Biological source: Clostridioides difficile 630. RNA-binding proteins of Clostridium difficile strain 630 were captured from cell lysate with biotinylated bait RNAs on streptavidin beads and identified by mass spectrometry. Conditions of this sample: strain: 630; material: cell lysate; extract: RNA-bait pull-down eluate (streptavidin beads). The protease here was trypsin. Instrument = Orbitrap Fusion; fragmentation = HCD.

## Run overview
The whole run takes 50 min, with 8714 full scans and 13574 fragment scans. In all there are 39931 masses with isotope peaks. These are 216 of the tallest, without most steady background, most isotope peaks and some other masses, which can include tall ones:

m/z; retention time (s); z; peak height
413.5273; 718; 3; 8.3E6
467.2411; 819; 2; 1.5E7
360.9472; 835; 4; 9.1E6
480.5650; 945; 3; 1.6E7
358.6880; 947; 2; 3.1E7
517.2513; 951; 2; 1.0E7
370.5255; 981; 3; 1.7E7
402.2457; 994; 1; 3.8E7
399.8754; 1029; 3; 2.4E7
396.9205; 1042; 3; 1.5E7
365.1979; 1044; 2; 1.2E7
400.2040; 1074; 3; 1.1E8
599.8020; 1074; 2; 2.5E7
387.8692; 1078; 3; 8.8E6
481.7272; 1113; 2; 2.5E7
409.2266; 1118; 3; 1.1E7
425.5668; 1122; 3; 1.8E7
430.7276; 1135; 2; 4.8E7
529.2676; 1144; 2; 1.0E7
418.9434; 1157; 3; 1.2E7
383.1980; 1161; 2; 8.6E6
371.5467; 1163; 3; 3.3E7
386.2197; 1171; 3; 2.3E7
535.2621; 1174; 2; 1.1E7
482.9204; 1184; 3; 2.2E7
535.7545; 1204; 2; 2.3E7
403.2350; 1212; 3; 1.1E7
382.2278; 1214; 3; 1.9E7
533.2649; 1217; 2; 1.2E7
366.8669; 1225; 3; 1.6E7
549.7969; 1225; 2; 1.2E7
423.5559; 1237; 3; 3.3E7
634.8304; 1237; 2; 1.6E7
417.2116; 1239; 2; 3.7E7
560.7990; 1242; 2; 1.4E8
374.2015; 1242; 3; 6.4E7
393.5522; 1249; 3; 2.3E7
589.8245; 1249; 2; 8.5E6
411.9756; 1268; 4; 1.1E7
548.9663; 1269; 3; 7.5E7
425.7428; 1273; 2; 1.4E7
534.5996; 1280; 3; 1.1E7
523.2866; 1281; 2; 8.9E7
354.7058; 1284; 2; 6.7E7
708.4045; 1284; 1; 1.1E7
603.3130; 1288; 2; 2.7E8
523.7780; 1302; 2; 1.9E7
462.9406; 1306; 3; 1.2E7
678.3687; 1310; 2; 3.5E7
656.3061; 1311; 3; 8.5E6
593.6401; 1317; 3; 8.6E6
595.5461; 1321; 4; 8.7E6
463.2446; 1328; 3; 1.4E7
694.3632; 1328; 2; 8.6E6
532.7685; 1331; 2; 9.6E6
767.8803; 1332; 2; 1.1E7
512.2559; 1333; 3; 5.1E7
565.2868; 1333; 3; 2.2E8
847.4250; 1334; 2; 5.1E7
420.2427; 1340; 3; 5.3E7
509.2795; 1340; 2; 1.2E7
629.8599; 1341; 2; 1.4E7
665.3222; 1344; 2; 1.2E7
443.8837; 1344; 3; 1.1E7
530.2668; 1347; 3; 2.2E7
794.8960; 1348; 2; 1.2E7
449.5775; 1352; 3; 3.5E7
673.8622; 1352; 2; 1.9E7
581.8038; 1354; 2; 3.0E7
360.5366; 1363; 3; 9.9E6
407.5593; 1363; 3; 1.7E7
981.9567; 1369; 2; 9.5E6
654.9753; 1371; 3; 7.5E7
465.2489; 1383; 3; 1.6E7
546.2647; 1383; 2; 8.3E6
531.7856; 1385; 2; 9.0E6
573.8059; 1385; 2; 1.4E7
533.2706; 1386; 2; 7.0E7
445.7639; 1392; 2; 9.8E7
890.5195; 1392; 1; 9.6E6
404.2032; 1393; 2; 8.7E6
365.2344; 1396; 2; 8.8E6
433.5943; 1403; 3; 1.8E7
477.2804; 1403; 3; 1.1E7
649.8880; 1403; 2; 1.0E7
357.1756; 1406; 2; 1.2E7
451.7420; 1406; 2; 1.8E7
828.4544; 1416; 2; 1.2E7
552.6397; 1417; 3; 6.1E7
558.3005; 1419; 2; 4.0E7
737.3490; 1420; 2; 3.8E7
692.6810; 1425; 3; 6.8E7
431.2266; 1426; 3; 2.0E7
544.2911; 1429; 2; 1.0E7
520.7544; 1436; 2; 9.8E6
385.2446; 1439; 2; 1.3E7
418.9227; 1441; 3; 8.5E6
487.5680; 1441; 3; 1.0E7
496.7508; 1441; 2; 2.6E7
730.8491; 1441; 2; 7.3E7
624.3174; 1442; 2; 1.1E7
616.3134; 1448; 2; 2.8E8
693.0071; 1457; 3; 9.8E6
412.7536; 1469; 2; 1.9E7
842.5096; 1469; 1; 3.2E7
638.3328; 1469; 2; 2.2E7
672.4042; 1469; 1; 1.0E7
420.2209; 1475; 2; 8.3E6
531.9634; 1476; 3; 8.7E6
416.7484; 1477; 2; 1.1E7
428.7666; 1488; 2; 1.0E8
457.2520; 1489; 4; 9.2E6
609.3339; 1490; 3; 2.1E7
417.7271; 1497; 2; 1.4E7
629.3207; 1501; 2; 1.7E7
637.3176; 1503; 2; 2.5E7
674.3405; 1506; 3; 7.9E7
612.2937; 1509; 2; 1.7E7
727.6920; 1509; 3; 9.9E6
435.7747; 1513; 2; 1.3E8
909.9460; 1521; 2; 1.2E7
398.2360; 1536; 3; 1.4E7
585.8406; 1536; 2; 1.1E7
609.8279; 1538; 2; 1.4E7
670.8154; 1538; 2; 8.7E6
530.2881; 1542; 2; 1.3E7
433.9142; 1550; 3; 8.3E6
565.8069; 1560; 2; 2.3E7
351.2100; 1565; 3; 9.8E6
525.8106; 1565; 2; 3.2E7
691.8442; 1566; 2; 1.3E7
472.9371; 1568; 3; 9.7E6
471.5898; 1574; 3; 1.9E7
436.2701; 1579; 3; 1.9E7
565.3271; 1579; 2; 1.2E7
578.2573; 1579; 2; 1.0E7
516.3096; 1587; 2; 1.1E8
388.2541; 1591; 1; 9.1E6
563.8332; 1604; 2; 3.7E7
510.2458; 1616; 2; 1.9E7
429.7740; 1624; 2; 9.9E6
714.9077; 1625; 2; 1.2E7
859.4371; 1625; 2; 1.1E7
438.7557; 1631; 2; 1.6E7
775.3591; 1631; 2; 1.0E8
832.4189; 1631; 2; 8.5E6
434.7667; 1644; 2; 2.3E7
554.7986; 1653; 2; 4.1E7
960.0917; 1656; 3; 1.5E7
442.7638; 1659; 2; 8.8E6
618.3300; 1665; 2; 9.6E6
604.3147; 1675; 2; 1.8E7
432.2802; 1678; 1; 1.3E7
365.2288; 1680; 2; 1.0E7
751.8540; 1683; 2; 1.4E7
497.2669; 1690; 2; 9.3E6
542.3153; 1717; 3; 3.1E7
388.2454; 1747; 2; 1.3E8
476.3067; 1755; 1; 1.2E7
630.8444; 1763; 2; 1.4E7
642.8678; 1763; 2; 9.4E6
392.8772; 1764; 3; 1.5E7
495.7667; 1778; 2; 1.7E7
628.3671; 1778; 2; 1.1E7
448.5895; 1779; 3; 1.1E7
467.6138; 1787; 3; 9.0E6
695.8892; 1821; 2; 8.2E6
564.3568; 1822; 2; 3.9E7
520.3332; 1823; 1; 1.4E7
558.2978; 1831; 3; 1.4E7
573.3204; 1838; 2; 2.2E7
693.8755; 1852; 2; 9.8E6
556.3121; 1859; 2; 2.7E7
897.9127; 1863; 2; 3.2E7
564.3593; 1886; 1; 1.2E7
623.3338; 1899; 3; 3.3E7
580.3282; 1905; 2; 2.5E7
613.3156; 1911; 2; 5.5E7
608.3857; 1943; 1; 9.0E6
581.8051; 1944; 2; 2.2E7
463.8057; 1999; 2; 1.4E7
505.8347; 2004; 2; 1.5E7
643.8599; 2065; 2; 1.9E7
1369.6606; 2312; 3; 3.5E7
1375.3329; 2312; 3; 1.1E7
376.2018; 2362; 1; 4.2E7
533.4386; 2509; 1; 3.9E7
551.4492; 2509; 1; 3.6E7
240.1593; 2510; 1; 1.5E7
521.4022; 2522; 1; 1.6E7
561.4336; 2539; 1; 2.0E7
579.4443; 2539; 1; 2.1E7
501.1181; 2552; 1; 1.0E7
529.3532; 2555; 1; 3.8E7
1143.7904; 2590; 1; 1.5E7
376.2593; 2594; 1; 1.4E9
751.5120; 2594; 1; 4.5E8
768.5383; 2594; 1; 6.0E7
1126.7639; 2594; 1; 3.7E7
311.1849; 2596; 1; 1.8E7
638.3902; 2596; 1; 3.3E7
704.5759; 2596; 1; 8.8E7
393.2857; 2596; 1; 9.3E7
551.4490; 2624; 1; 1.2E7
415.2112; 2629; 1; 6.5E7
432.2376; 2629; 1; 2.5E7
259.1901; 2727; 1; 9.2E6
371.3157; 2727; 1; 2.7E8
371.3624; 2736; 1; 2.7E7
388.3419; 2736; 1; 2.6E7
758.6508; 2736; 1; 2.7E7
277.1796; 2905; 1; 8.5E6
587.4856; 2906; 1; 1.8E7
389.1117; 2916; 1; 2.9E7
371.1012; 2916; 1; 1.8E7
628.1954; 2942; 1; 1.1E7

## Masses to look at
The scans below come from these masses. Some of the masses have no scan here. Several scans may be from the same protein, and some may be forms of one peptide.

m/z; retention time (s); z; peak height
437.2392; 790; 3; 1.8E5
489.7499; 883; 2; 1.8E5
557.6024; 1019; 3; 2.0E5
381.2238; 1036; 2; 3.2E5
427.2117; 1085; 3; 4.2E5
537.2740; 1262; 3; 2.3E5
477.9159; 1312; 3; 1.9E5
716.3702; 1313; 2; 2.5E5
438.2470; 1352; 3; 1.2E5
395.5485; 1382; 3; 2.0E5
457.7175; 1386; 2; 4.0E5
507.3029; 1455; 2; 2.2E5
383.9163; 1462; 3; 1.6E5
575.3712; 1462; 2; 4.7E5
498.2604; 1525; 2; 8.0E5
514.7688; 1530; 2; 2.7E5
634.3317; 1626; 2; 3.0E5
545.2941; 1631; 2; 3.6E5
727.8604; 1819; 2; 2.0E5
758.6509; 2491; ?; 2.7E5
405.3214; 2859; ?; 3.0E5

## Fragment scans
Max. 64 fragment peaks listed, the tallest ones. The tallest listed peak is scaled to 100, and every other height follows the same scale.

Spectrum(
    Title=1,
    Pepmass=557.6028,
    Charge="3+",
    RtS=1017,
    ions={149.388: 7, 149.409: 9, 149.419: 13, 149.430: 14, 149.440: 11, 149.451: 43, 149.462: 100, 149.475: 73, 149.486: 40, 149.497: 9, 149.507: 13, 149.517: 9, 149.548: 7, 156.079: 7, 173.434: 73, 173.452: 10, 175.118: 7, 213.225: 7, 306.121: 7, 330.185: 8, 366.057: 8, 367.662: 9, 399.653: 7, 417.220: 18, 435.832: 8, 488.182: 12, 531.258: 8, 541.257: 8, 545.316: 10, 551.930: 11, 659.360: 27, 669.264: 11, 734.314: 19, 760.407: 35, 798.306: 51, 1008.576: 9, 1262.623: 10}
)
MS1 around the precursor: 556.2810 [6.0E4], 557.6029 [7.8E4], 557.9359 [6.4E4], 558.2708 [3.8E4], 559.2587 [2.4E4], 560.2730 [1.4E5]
Sequence: M(ox)DRYSEITNKNQR
Estimated probability: 99%
Ions assigned: 175.12 -> y1, 330.19 -> y5²⁺, 399.65 -> b6²⁺, 417.22 -> y3, 545.32 -> y4, 551.93 -> prec-NH3³⁺, 659.36 -> y5, 669.26 -> b5, 734.31 -> b6-CH4SO, 760.41 -> y6, 798.31 -> b6

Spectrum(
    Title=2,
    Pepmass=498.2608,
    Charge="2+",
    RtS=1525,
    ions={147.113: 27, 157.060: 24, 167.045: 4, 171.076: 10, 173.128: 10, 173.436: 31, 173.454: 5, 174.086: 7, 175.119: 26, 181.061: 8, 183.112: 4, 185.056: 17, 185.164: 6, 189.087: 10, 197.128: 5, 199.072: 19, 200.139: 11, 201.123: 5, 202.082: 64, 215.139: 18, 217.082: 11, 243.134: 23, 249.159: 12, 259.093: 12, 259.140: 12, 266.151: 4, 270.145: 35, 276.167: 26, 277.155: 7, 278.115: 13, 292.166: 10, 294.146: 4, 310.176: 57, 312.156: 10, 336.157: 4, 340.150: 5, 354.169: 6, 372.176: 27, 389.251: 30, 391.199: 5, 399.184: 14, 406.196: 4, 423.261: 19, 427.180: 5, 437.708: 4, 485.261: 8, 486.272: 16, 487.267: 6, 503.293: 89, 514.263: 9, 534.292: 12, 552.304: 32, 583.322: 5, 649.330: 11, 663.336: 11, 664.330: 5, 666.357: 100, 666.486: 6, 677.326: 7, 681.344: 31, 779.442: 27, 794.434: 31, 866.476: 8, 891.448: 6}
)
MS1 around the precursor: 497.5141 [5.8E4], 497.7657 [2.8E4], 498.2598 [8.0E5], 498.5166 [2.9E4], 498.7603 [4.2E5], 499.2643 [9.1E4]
Sequence: ESLYNITR
Estimated probability: 99%
Ions assigned: 175.12 -> y1, 189.09 -> a2, 199.07 -> b2-H2O, 217.08 -> b2, 259.14 -> y2-NH3, 276.17 -> y2, 312.16 -> b3-H2O, 389.25 -> y3, 391.20 -> LYN internal, 486.27 -> y4-NH3, 503.29 -> y4, 649.33 -> y5-NH3, 666.36 -> y5, 779.44 -> y6, 866.48 -> y7

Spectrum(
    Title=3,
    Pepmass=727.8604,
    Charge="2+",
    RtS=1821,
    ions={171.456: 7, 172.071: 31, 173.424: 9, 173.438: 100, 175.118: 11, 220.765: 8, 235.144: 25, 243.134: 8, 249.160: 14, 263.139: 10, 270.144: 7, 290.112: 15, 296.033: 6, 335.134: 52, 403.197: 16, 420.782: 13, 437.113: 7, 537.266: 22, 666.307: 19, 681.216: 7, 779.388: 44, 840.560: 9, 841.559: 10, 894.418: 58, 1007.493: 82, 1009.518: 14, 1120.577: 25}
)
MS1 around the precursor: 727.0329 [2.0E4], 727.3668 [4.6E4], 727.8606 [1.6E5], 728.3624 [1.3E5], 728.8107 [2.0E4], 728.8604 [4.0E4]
Sequence: GNYILDLESTSSR
Estimated probability: 99%
Ions assigned: 172.07 -> b2, 175.12 -> y1, 243.13 -> LE internal, 335.13 -> b3, 537.27 -> y5, 666.31 -> y6, 779.39 -> y7, 894.42 -> y8, 1007.49 -> y9, 1120.58 -> y10

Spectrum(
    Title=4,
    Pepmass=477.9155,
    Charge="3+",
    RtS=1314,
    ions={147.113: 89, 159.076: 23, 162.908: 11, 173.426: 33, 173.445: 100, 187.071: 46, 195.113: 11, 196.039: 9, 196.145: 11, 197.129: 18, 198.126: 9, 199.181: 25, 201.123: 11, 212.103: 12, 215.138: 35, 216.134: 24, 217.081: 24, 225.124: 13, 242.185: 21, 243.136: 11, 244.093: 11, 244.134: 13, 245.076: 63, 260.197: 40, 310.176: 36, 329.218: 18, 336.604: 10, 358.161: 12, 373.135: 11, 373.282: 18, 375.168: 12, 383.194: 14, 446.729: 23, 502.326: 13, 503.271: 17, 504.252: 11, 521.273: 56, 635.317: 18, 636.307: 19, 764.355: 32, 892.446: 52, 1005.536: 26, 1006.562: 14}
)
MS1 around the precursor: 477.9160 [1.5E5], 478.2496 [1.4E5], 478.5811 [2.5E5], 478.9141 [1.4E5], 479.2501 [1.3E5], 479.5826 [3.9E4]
Sequence: SKLDENNEEILK
Estimated probability: 99%
Ions assigned: 147.11 -> y1, 198.13 -> b2-H2O, 216.13 -> b2, 242.19 -> y2-H2O, 260.20 -> y2, 329.22 -> b3, 373.28 -> y3, 502.33 -> y4

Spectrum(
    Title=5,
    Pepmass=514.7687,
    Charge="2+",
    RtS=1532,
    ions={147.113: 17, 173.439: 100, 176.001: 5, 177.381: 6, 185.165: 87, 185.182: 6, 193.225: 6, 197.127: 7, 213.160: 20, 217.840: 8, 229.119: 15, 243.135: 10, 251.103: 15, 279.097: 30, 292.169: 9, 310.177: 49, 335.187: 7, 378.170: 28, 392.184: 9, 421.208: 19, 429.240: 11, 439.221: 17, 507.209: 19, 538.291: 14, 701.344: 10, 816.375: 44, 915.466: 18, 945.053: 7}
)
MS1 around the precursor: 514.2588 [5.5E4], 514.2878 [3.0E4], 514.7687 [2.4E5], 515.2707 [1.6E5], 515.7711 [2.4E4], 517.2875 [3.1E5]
Sequence: LVDYVEYK
Estimated probability: 99%
Ions assigned: 147.11 -> y1, 185.17 -> a2, 213.16 -> b2, 229.12 -> VE internal, 251.10 -> DY-CO internal, 279.10 -> DY internal, 292.17 -> y2-H2O, 310.18 -> y2, 378.17 -> VDY internal, 392.18 -> YVE internal, 421.21 -> y3-H2O, 439.22 -> y3, 507.21 -> DYVE internal, 538.29 -> y4, 701.34 -> y5, 816.38 -> y6

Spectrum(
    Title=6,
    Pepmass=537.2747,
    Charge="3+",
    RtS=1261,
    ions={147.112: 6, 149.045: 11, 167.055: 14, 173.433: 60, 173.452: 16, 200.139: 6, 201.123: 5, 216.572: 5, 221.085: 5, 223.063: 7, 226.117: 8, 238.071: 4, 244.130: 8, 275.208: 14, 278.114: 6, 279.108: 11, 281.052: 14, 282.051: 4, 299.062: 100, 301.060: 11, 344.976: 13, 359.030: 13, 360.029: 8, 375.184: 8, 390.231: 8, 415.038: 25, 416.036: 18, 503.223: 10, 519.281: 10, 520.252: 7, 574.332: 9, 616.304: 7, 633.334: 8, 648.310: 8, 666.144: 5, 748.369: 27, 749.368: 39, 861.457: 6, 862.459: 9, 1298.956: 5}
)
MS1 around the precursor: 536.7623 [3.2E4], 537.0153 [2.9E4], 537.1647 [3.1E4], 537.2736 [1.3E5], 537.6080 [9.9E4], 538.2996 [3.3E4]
Sequence: KNYNLDITEEDKK
Estimated probability: 99%
Ions assigned: 147.11 -> y1, 226.12 -> b2-NH3, 275.21 -> y2, 375.18 -> y6²⁺, 390.23 -> y3, 503.22 -> b4-NH3, 519.28 -> y4, 520.25 -> b4, 616.30 -> b5-NH3, 633.33 -> b5, 648.31 -> y5, 748.37 -> b6, 749.37 -> y6, 861.46 -> b7, 862.46 -> y7

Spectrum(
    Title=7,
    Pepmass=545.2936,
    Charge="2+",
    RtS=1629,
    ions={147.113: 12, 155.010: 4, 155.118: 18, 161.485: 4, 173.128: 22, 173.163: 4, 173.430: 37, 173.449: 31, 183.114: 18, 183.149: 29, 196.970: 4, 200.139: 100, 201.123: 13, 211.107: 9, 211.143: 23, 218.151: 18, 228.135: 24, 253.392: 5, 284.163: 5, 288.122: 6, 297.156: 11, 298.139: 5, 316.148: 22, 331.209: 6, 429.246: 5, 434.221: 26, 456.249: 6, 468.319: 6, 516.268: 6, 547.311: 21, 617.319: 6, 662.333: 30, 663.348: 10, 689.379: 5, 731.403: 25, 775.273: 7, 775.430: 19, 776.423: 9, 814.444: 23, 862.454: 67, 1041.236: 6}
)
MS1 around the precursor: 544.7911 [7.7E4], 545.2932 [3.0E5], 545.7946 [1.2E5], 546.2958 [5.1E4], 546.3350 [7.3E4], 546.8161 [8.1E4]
Sequence: NLSIDISEAK
Estimated probability: 99%
Ions assigned: 147.11 -> y1, 200.14 -> a2, 201.12 -> y2-NH3, 211.11 -> b2-NH3, 218.15 -> y2, 228.14 -> b2, 288.12 -> SEA internal, 297.16 -> b3-H2O, 298.14 -> b3-NH3, 434.22 -> y4, 547.31 -> y5, 662.33 -> y6, 775.43 -> y7, 862.45 -> y8

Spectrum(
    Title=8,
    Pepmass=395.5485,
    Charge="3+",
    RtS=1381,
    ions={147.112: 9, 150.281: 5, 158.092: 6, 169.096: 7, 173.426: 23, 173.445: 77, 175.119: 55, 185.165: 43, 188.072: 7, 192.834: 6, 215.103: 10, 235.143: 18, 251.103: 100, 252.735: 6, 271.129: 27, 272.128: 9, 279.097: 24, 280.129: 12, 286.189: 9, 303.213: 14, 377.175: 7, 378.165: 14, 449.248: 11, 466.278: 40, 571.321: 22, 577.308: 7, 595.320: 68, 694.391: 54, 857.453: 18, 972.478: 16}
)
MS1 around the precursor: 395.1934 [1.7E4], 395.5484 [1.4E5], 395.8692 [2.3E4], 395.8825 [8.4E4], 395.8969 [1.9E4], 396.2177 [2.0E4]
Against scan 5, this peptide measures about 156.10 Da heavier. Moved by the same mass: that scan's y1 to 303.21 (y2 here), y2 to 466.28 (y3 here), y3 to 595.32 (y4 here), y4 to 694.39 (y5 here), y5 to 857.45 (y6 here).
Sequence: LVDYVEYKR
Estimated probability: 99%
Ions assigned: 158.09 -> y1-NH3, 175.12 -> y1, 185.17 -> a2, 215.10 -> VD internal, 251.10 -> DY-CO internal, 279.10 -> DY internal, 286.19 -> y2-NH3, 303.21 -> y2, 378.17 -> VDY internal, 449.25 -> y3-NH3, 466.28 -> y3, 577.31 -> y4-H2O, 595.32 -> y4, 694.39 -> y5, 857.45 -> y6, 972.48 -> y7

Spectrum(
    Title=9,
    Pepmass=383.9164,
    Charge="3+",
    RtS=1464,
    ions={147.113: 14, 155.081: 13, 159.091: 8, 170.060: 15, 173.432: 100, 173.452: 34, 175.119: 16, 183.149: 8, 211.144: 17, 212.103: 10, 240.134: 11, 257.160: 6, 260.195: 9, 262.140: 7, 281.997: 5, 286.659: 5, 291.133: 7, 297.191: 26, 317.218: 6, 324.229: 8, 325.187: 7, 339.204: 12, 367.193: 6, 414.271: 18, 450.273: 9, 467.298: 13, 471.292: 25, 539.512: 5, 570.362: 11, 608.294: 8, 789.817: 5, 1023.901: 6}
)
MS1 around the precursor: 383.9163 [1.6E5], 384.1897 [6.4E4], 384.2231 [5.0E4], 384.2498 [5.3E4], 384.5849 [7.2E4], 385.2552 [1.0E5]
Sequence: KQPLIVGPGIK
Estimated probability: 99%
Ions assigned: 147.11 -> y1, 212.10 -> GPG internal, 240.13 -> b2-NH3, 257.16 -> b2, 260.20 -> y2, 317.22 -> y3, 324.23 -> PLI internal, 325.19 -> GPGI internal, 339.20 -> QPL internal, 414.27 -> y4, 450.27 -> b4-NH3, 467.30 -> b4, 471.29 -> y5, 570.36 -> y6

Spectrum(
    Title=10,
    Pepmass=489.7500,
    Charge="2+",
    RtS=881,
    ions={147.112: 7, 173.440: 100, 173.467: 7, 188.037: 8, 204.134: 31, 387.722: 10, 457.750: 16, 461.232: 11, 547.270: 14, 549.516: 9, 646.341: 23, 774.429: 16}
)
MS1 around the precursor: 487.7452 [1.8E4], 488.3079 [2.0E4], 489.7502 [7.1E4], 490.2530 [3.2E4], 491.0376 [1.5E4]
Sequence: GM(ox)KVDEVGK
Estimated probability: 99%
Ions assigned: 147.11 -> y1, 204.13 -> y2, 387.72 -> y7²⁺, 457.75 -> prec-CH4SO²⁺, 461.23 -> y8²⁺, 547.27 -> y5, 646.34 -> y6, 774.43 -> y7

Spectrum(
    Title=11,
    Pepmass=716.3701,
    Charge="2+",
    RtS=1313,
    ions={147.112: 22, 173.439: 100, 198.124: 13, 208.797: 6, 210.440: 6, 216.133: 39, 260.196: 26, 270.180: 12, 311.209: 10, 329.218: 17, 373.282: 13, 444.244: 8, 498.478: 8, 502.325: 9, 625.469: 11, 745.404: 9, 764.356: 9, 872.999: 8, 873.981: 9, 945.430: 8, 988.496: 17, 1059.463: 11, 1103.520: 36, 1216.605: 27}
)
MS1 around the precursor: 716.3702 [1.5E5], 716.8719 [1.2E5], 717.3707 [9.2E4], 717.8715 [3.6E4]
The same neutral mass as scan 4, at another charge and at about the same time. Recurring here: scan 4's b2, b3, y1, y2, y3 and y4.
Sequence: SKLDENNEEILK
Estimated probability: 99%
Ions assigned: 147.11 -> y1, 198.12 -> b2-H2O, 216.13 -> b2, 260.20 -> y2, 311.21 -> b3-H2O, 329.22 -> b3, 373.28 -> y3, 444.24 -> b4, 502.33 -> y4, 745.40 -> y6, 988.50 -> y8, 1059.46 -> b9, 1103.52 -> y9, 1216.61 -> y10

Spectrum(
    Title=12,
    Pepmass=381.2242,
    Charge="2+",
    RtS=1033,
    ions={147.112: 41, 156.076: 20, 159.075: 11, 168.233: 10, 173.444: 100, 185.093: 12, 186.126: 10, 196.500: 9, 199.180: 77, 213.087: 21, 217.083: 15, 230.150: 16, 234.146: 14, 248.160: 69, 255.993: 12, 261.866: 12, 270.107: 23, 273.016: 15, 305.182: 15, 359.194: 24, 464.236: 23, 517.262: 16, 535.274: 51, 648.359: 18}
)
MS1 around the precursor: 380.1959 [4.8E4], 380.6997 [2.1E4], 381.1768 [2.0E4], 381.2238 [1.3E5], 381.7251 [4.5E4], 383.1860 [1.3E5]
Sequence: LIASETK
Estimated probability: 95%
Ions assigned: 147.11 -> y1, 199.18 -> a2, 217.08 -> SE internal, 230.15 -> y2-H2O, 248.16 -> y2, 359.19 -> y3-H2O, 464.24 -> y4, 517.26 -> y5-H2O, 535.27 -> y5, 648.36 -> y6

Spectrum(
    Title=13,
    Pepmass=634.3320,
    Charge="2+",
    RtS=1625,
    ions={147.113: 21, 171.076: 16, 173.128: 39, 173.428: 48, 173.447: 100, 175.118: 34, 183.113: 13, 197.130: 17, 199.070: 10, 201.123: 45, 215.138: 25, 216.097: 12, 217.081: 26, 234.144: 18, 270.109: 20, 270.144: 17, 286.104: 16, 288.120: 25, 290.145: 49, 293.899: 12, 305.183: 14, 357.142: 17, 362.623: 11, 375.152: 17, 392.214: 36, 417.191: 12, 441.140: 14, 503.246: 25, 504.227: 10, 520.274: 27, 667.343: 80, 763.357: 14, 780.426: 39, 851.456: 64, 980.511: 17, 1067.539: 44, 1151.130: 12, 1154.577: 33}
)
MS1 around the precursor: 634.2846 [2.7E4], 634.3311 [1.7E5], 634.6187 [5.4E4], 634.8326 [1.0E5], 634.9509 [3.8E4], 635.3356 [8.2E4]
Sequence: ISSEALFQSASK
Estimated probability: 99%
Ions assigned: 147.11 -> y1, 173.13 -> a2, 183.11 -> b2-H2O, 199.07 -> SE-H2O internal, 201.12 -> b2, 216.10 -> QS internal, 217.08 -> SE internal, 234.14 -> y2, 270.11 -> SEA-H2O internal, 270.14 -> b3-H2O, 288.12 -> SEA internal, 305.18 -> y3, 375.15 -> SSEA internal, 392.21 -> y4, 503.25 -> y5-NH3, 520.27 -> y5, 667.34 -> y6, 780.43 -> y7, 851.46 -> y8, 980.51 -> y9, 1067.54 -> y10, 1154.58 -> y11

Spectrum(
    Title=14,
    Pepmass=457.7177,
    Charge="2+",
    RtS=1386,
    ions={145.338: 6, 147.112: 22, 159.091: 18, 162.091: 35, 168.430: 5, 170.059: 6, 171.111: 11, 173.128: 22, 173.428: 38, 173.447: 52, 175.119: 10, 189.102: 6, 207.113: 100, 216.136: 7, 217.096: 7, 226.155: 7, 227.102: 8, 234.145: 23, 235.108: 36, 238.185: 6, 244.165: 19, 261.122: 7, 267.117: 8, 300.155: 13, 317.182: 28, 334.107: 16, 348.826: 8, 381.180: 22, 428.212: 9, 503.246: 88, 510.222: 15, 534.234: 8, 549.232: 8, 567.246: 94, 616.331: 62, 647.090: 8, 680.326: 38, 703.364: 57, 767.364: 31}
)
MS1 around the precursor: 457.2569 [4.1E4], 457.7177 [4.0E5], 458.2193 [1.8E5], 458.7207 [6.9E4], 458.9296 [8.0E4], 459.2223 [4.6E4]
Sequence: FSIGEM(ox)SK
Estimated probability: 99%
Ions assigned: 147.11 -> y1, 171.11 -> IG internal, 207.11 -> a2, 216.14 -> y2-H2O, 217.10 -> b2-H2O, 234.15 -> y2, 235.11 -> b2, 300.16 -> IGE internal, 317.18 -> y3-CH4SO, 334.11 -> GEM(ox) internal, 381.18 -> y3, 503.25 -> y5-CH4SO, 510.22 -> y4, 549.23 -> y5-H2O, 567.25 -> y5, 616.33 -> y6-CH4SO, 680.33 -> y6, 703.36 -> y7-CH4SO, 767.36 -> y7

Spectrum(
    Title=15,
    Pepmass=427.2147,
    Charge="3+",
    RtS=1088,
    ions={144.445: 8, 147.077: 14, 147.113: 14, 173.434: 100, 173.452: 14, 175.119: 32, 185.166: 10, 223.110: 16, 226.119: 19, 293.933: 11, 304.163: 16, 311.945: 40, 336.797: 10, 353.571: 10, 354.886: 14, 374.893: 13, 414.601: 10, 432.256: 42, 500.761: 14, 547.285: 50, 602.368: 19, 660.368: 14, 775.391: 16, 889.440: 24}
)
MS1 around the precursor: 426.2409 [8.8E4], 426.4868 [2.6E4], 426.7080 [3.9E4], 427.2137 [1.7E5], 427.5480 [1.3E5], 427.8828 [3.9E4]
Sequence: FDKNDIDKER
Estimated probability: 99%
Ions assigned: 175.12 -> y1, 304.16 -> y2, 432.26 -> y3, 500.76 -> y8-NH3²⁺, 547.29 -> y4, 660.37 -> y5, 775.39 -> y6, 889.44 -> y7

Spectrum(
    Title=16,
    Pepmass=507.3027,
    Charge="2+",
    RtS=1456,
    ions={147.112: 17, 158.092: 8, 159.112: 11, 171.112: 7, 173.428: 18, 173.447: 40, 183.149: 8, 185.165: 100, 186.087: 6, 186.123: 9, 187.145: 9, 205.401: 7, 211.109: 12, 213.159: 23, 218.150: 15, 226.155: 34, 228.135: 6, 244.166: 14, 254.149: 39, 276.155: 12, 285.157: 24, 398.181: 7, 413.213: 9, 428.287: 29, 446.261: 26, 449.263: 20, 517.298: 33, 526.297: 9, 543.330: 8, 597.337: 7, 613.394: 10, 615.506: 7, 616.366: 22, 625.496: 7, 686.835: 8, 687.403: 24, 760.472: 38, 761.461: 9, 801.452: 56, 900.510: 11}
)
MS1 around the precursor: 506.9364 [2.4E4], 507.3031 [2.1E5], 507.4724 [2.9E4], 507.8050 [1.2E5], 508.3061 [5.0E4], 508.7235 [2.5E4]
Sequence: IVNAVAGIEK
Estimated probability: 99%
Ions assigned: 147.11 -> y1, 158.09 -> NA-CO internal, 171.11 -> AV internal, 185.17 -> a2, 186.09 -> NA internal, 213.16 -> b2, 228.14 -> VAG internal, 276.16 -> y2, 285.16 -> VNA internal, 446.26 -> y4, 517.30 -> y5, 616.37 -> y6, 687.40 -> y7, 801.45 -> y8, 900.51 -> y9

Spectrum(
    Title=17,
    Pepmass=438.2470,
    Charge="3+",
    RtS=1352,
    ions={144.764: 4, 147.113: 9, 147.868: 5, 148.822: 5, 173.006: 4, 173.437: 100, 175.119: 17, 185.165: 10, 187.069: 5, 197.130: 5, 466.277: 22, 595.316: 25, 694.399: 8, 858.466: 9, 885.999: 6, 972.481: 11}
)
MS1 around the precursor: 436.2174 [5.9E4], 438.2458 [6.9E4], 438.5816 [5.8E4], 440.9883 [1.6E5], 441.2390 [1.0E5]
Against scan 8, this peptide measures about 128.10 Da heavier. Recurring here: scan 8's y1, y3, y4, y5 and y7.
Sequence: KLVDYVEYKR
Estimated probability: 98%
Ions assigned: 175.12 -> y1, 466.28 -> y3, 595.32 -> y4, 694.40 -> y5, 972.48 -> y7

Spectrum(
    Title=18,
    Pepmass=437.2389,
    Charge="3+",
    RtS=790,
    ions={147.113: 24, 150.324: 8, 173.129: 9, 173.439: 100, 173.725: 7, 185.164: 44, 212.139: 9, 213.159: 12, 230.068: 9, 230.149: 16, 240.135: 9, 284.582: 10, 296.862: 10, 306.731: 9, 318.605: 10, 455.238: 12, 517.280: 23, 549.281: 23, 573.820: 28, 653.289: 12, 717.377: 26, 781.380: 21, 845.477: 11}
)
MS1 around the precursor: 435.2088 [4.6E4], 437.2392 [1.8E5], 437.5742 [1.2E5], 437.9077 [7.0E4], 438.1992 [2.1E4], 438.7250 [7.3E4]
Sequence: VLSTKKETM(ox)EK
Estimated probability: 99%
Ions assigned: 147.11 -> y1, 185.16 -> a2, 213.16 -> b2, 455.24 -> y7²⁺, 517.28 -> y9-CH4SO²⁺, 549.28 -> y9²⁺, 653.29 -> y5, 717.38 -> y6-CH4SO, 781.38 -> y6, 845.48 -> y7-CH4SO

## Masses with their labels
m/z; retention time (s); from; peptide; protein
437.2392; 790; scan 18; VLSTKKETM(ox)EK; Transcriptional regulator, MerR family (Q181I6)
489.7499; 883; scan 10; GM(ox)KVDEVGK; Transcriptional regulator, MerR family (Q181I6)
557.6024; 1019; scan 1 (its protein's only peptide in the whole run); M(ox)DRYSEITNKNQR; Radical SAM superfamily protein (Q186P0) (rests on one peptide)
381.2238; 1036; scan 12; LIASETK; coaX
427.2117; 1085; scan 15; FDKNDIDKER; Peptidase, M16 family (Q18BI7)
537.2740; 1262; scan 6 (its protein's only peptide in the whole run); KNYNLDITEEDKK; bglA7 (rests on one peptide)
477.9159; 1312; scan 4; SKLDENNEEILK; Transcriptional regulator, MerR family (Q181I6)
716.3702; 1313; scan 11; SKLDENNEEILK; Transcriptional regulator, MerR family (Q181I6)
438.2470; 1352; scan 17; KLVDYVEYKR; Transcriptional regulator, MerR family (Q181I6)
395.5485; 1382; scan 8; LVDYVEYKR; Transcriptional regulator, MerR family (Q181I6)
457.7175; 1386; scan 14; FSIGEM(ox)SK; Transcriptional regulator, MerR family (Q181I6)
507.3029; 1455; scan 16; IVNAVAGIEK; coaX
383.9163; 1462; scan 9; KQPLIVGPGIK; coaX
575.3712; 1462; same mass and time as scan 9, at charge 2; KQPLIVGPGIK; coaX
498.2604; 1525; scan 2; ESLYNITR; Peptidase, M16 family (Q18BI7)
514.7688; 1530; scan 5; LVDYVEYK; Transcriptional regulator, MerR family (Q181I6)
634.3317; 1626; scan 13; ISSEALFQSASK; coaX
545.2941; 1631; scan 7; NLSIDISEAK; Peptidase, M16 family (Q18BI7)
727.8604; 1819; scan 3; GNYILDLESTSSR; Peptidase, M16 family (Q18BI7)
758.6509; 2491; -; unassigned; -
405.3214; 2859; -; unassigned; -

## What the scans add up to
- Scans 2, 3, 7 and 15: 4 peptides of Peptidase, M16 family (CD630_13200, Q18BI7). These scans cover residues 111-120, 161-168, 212-221 and 342-354 of its 415 residues.
- Scans 4, 5, 8, 10, 11, 14, 17 and 18: 7 peptides of Transcriptional regulator, MerR family (CD630_35830, Q181I6). These scans cover residues 5-12, 70-81, 103-122 and 233-242 of its 285 residues.
- Scans 9, 12, 13 and 16: 4 peptides of Type III pantothenate kinase (coaX, Q181F7). These scans cover residues 83-93, 111-120, 156-167 and 227-233 of its 256 residues.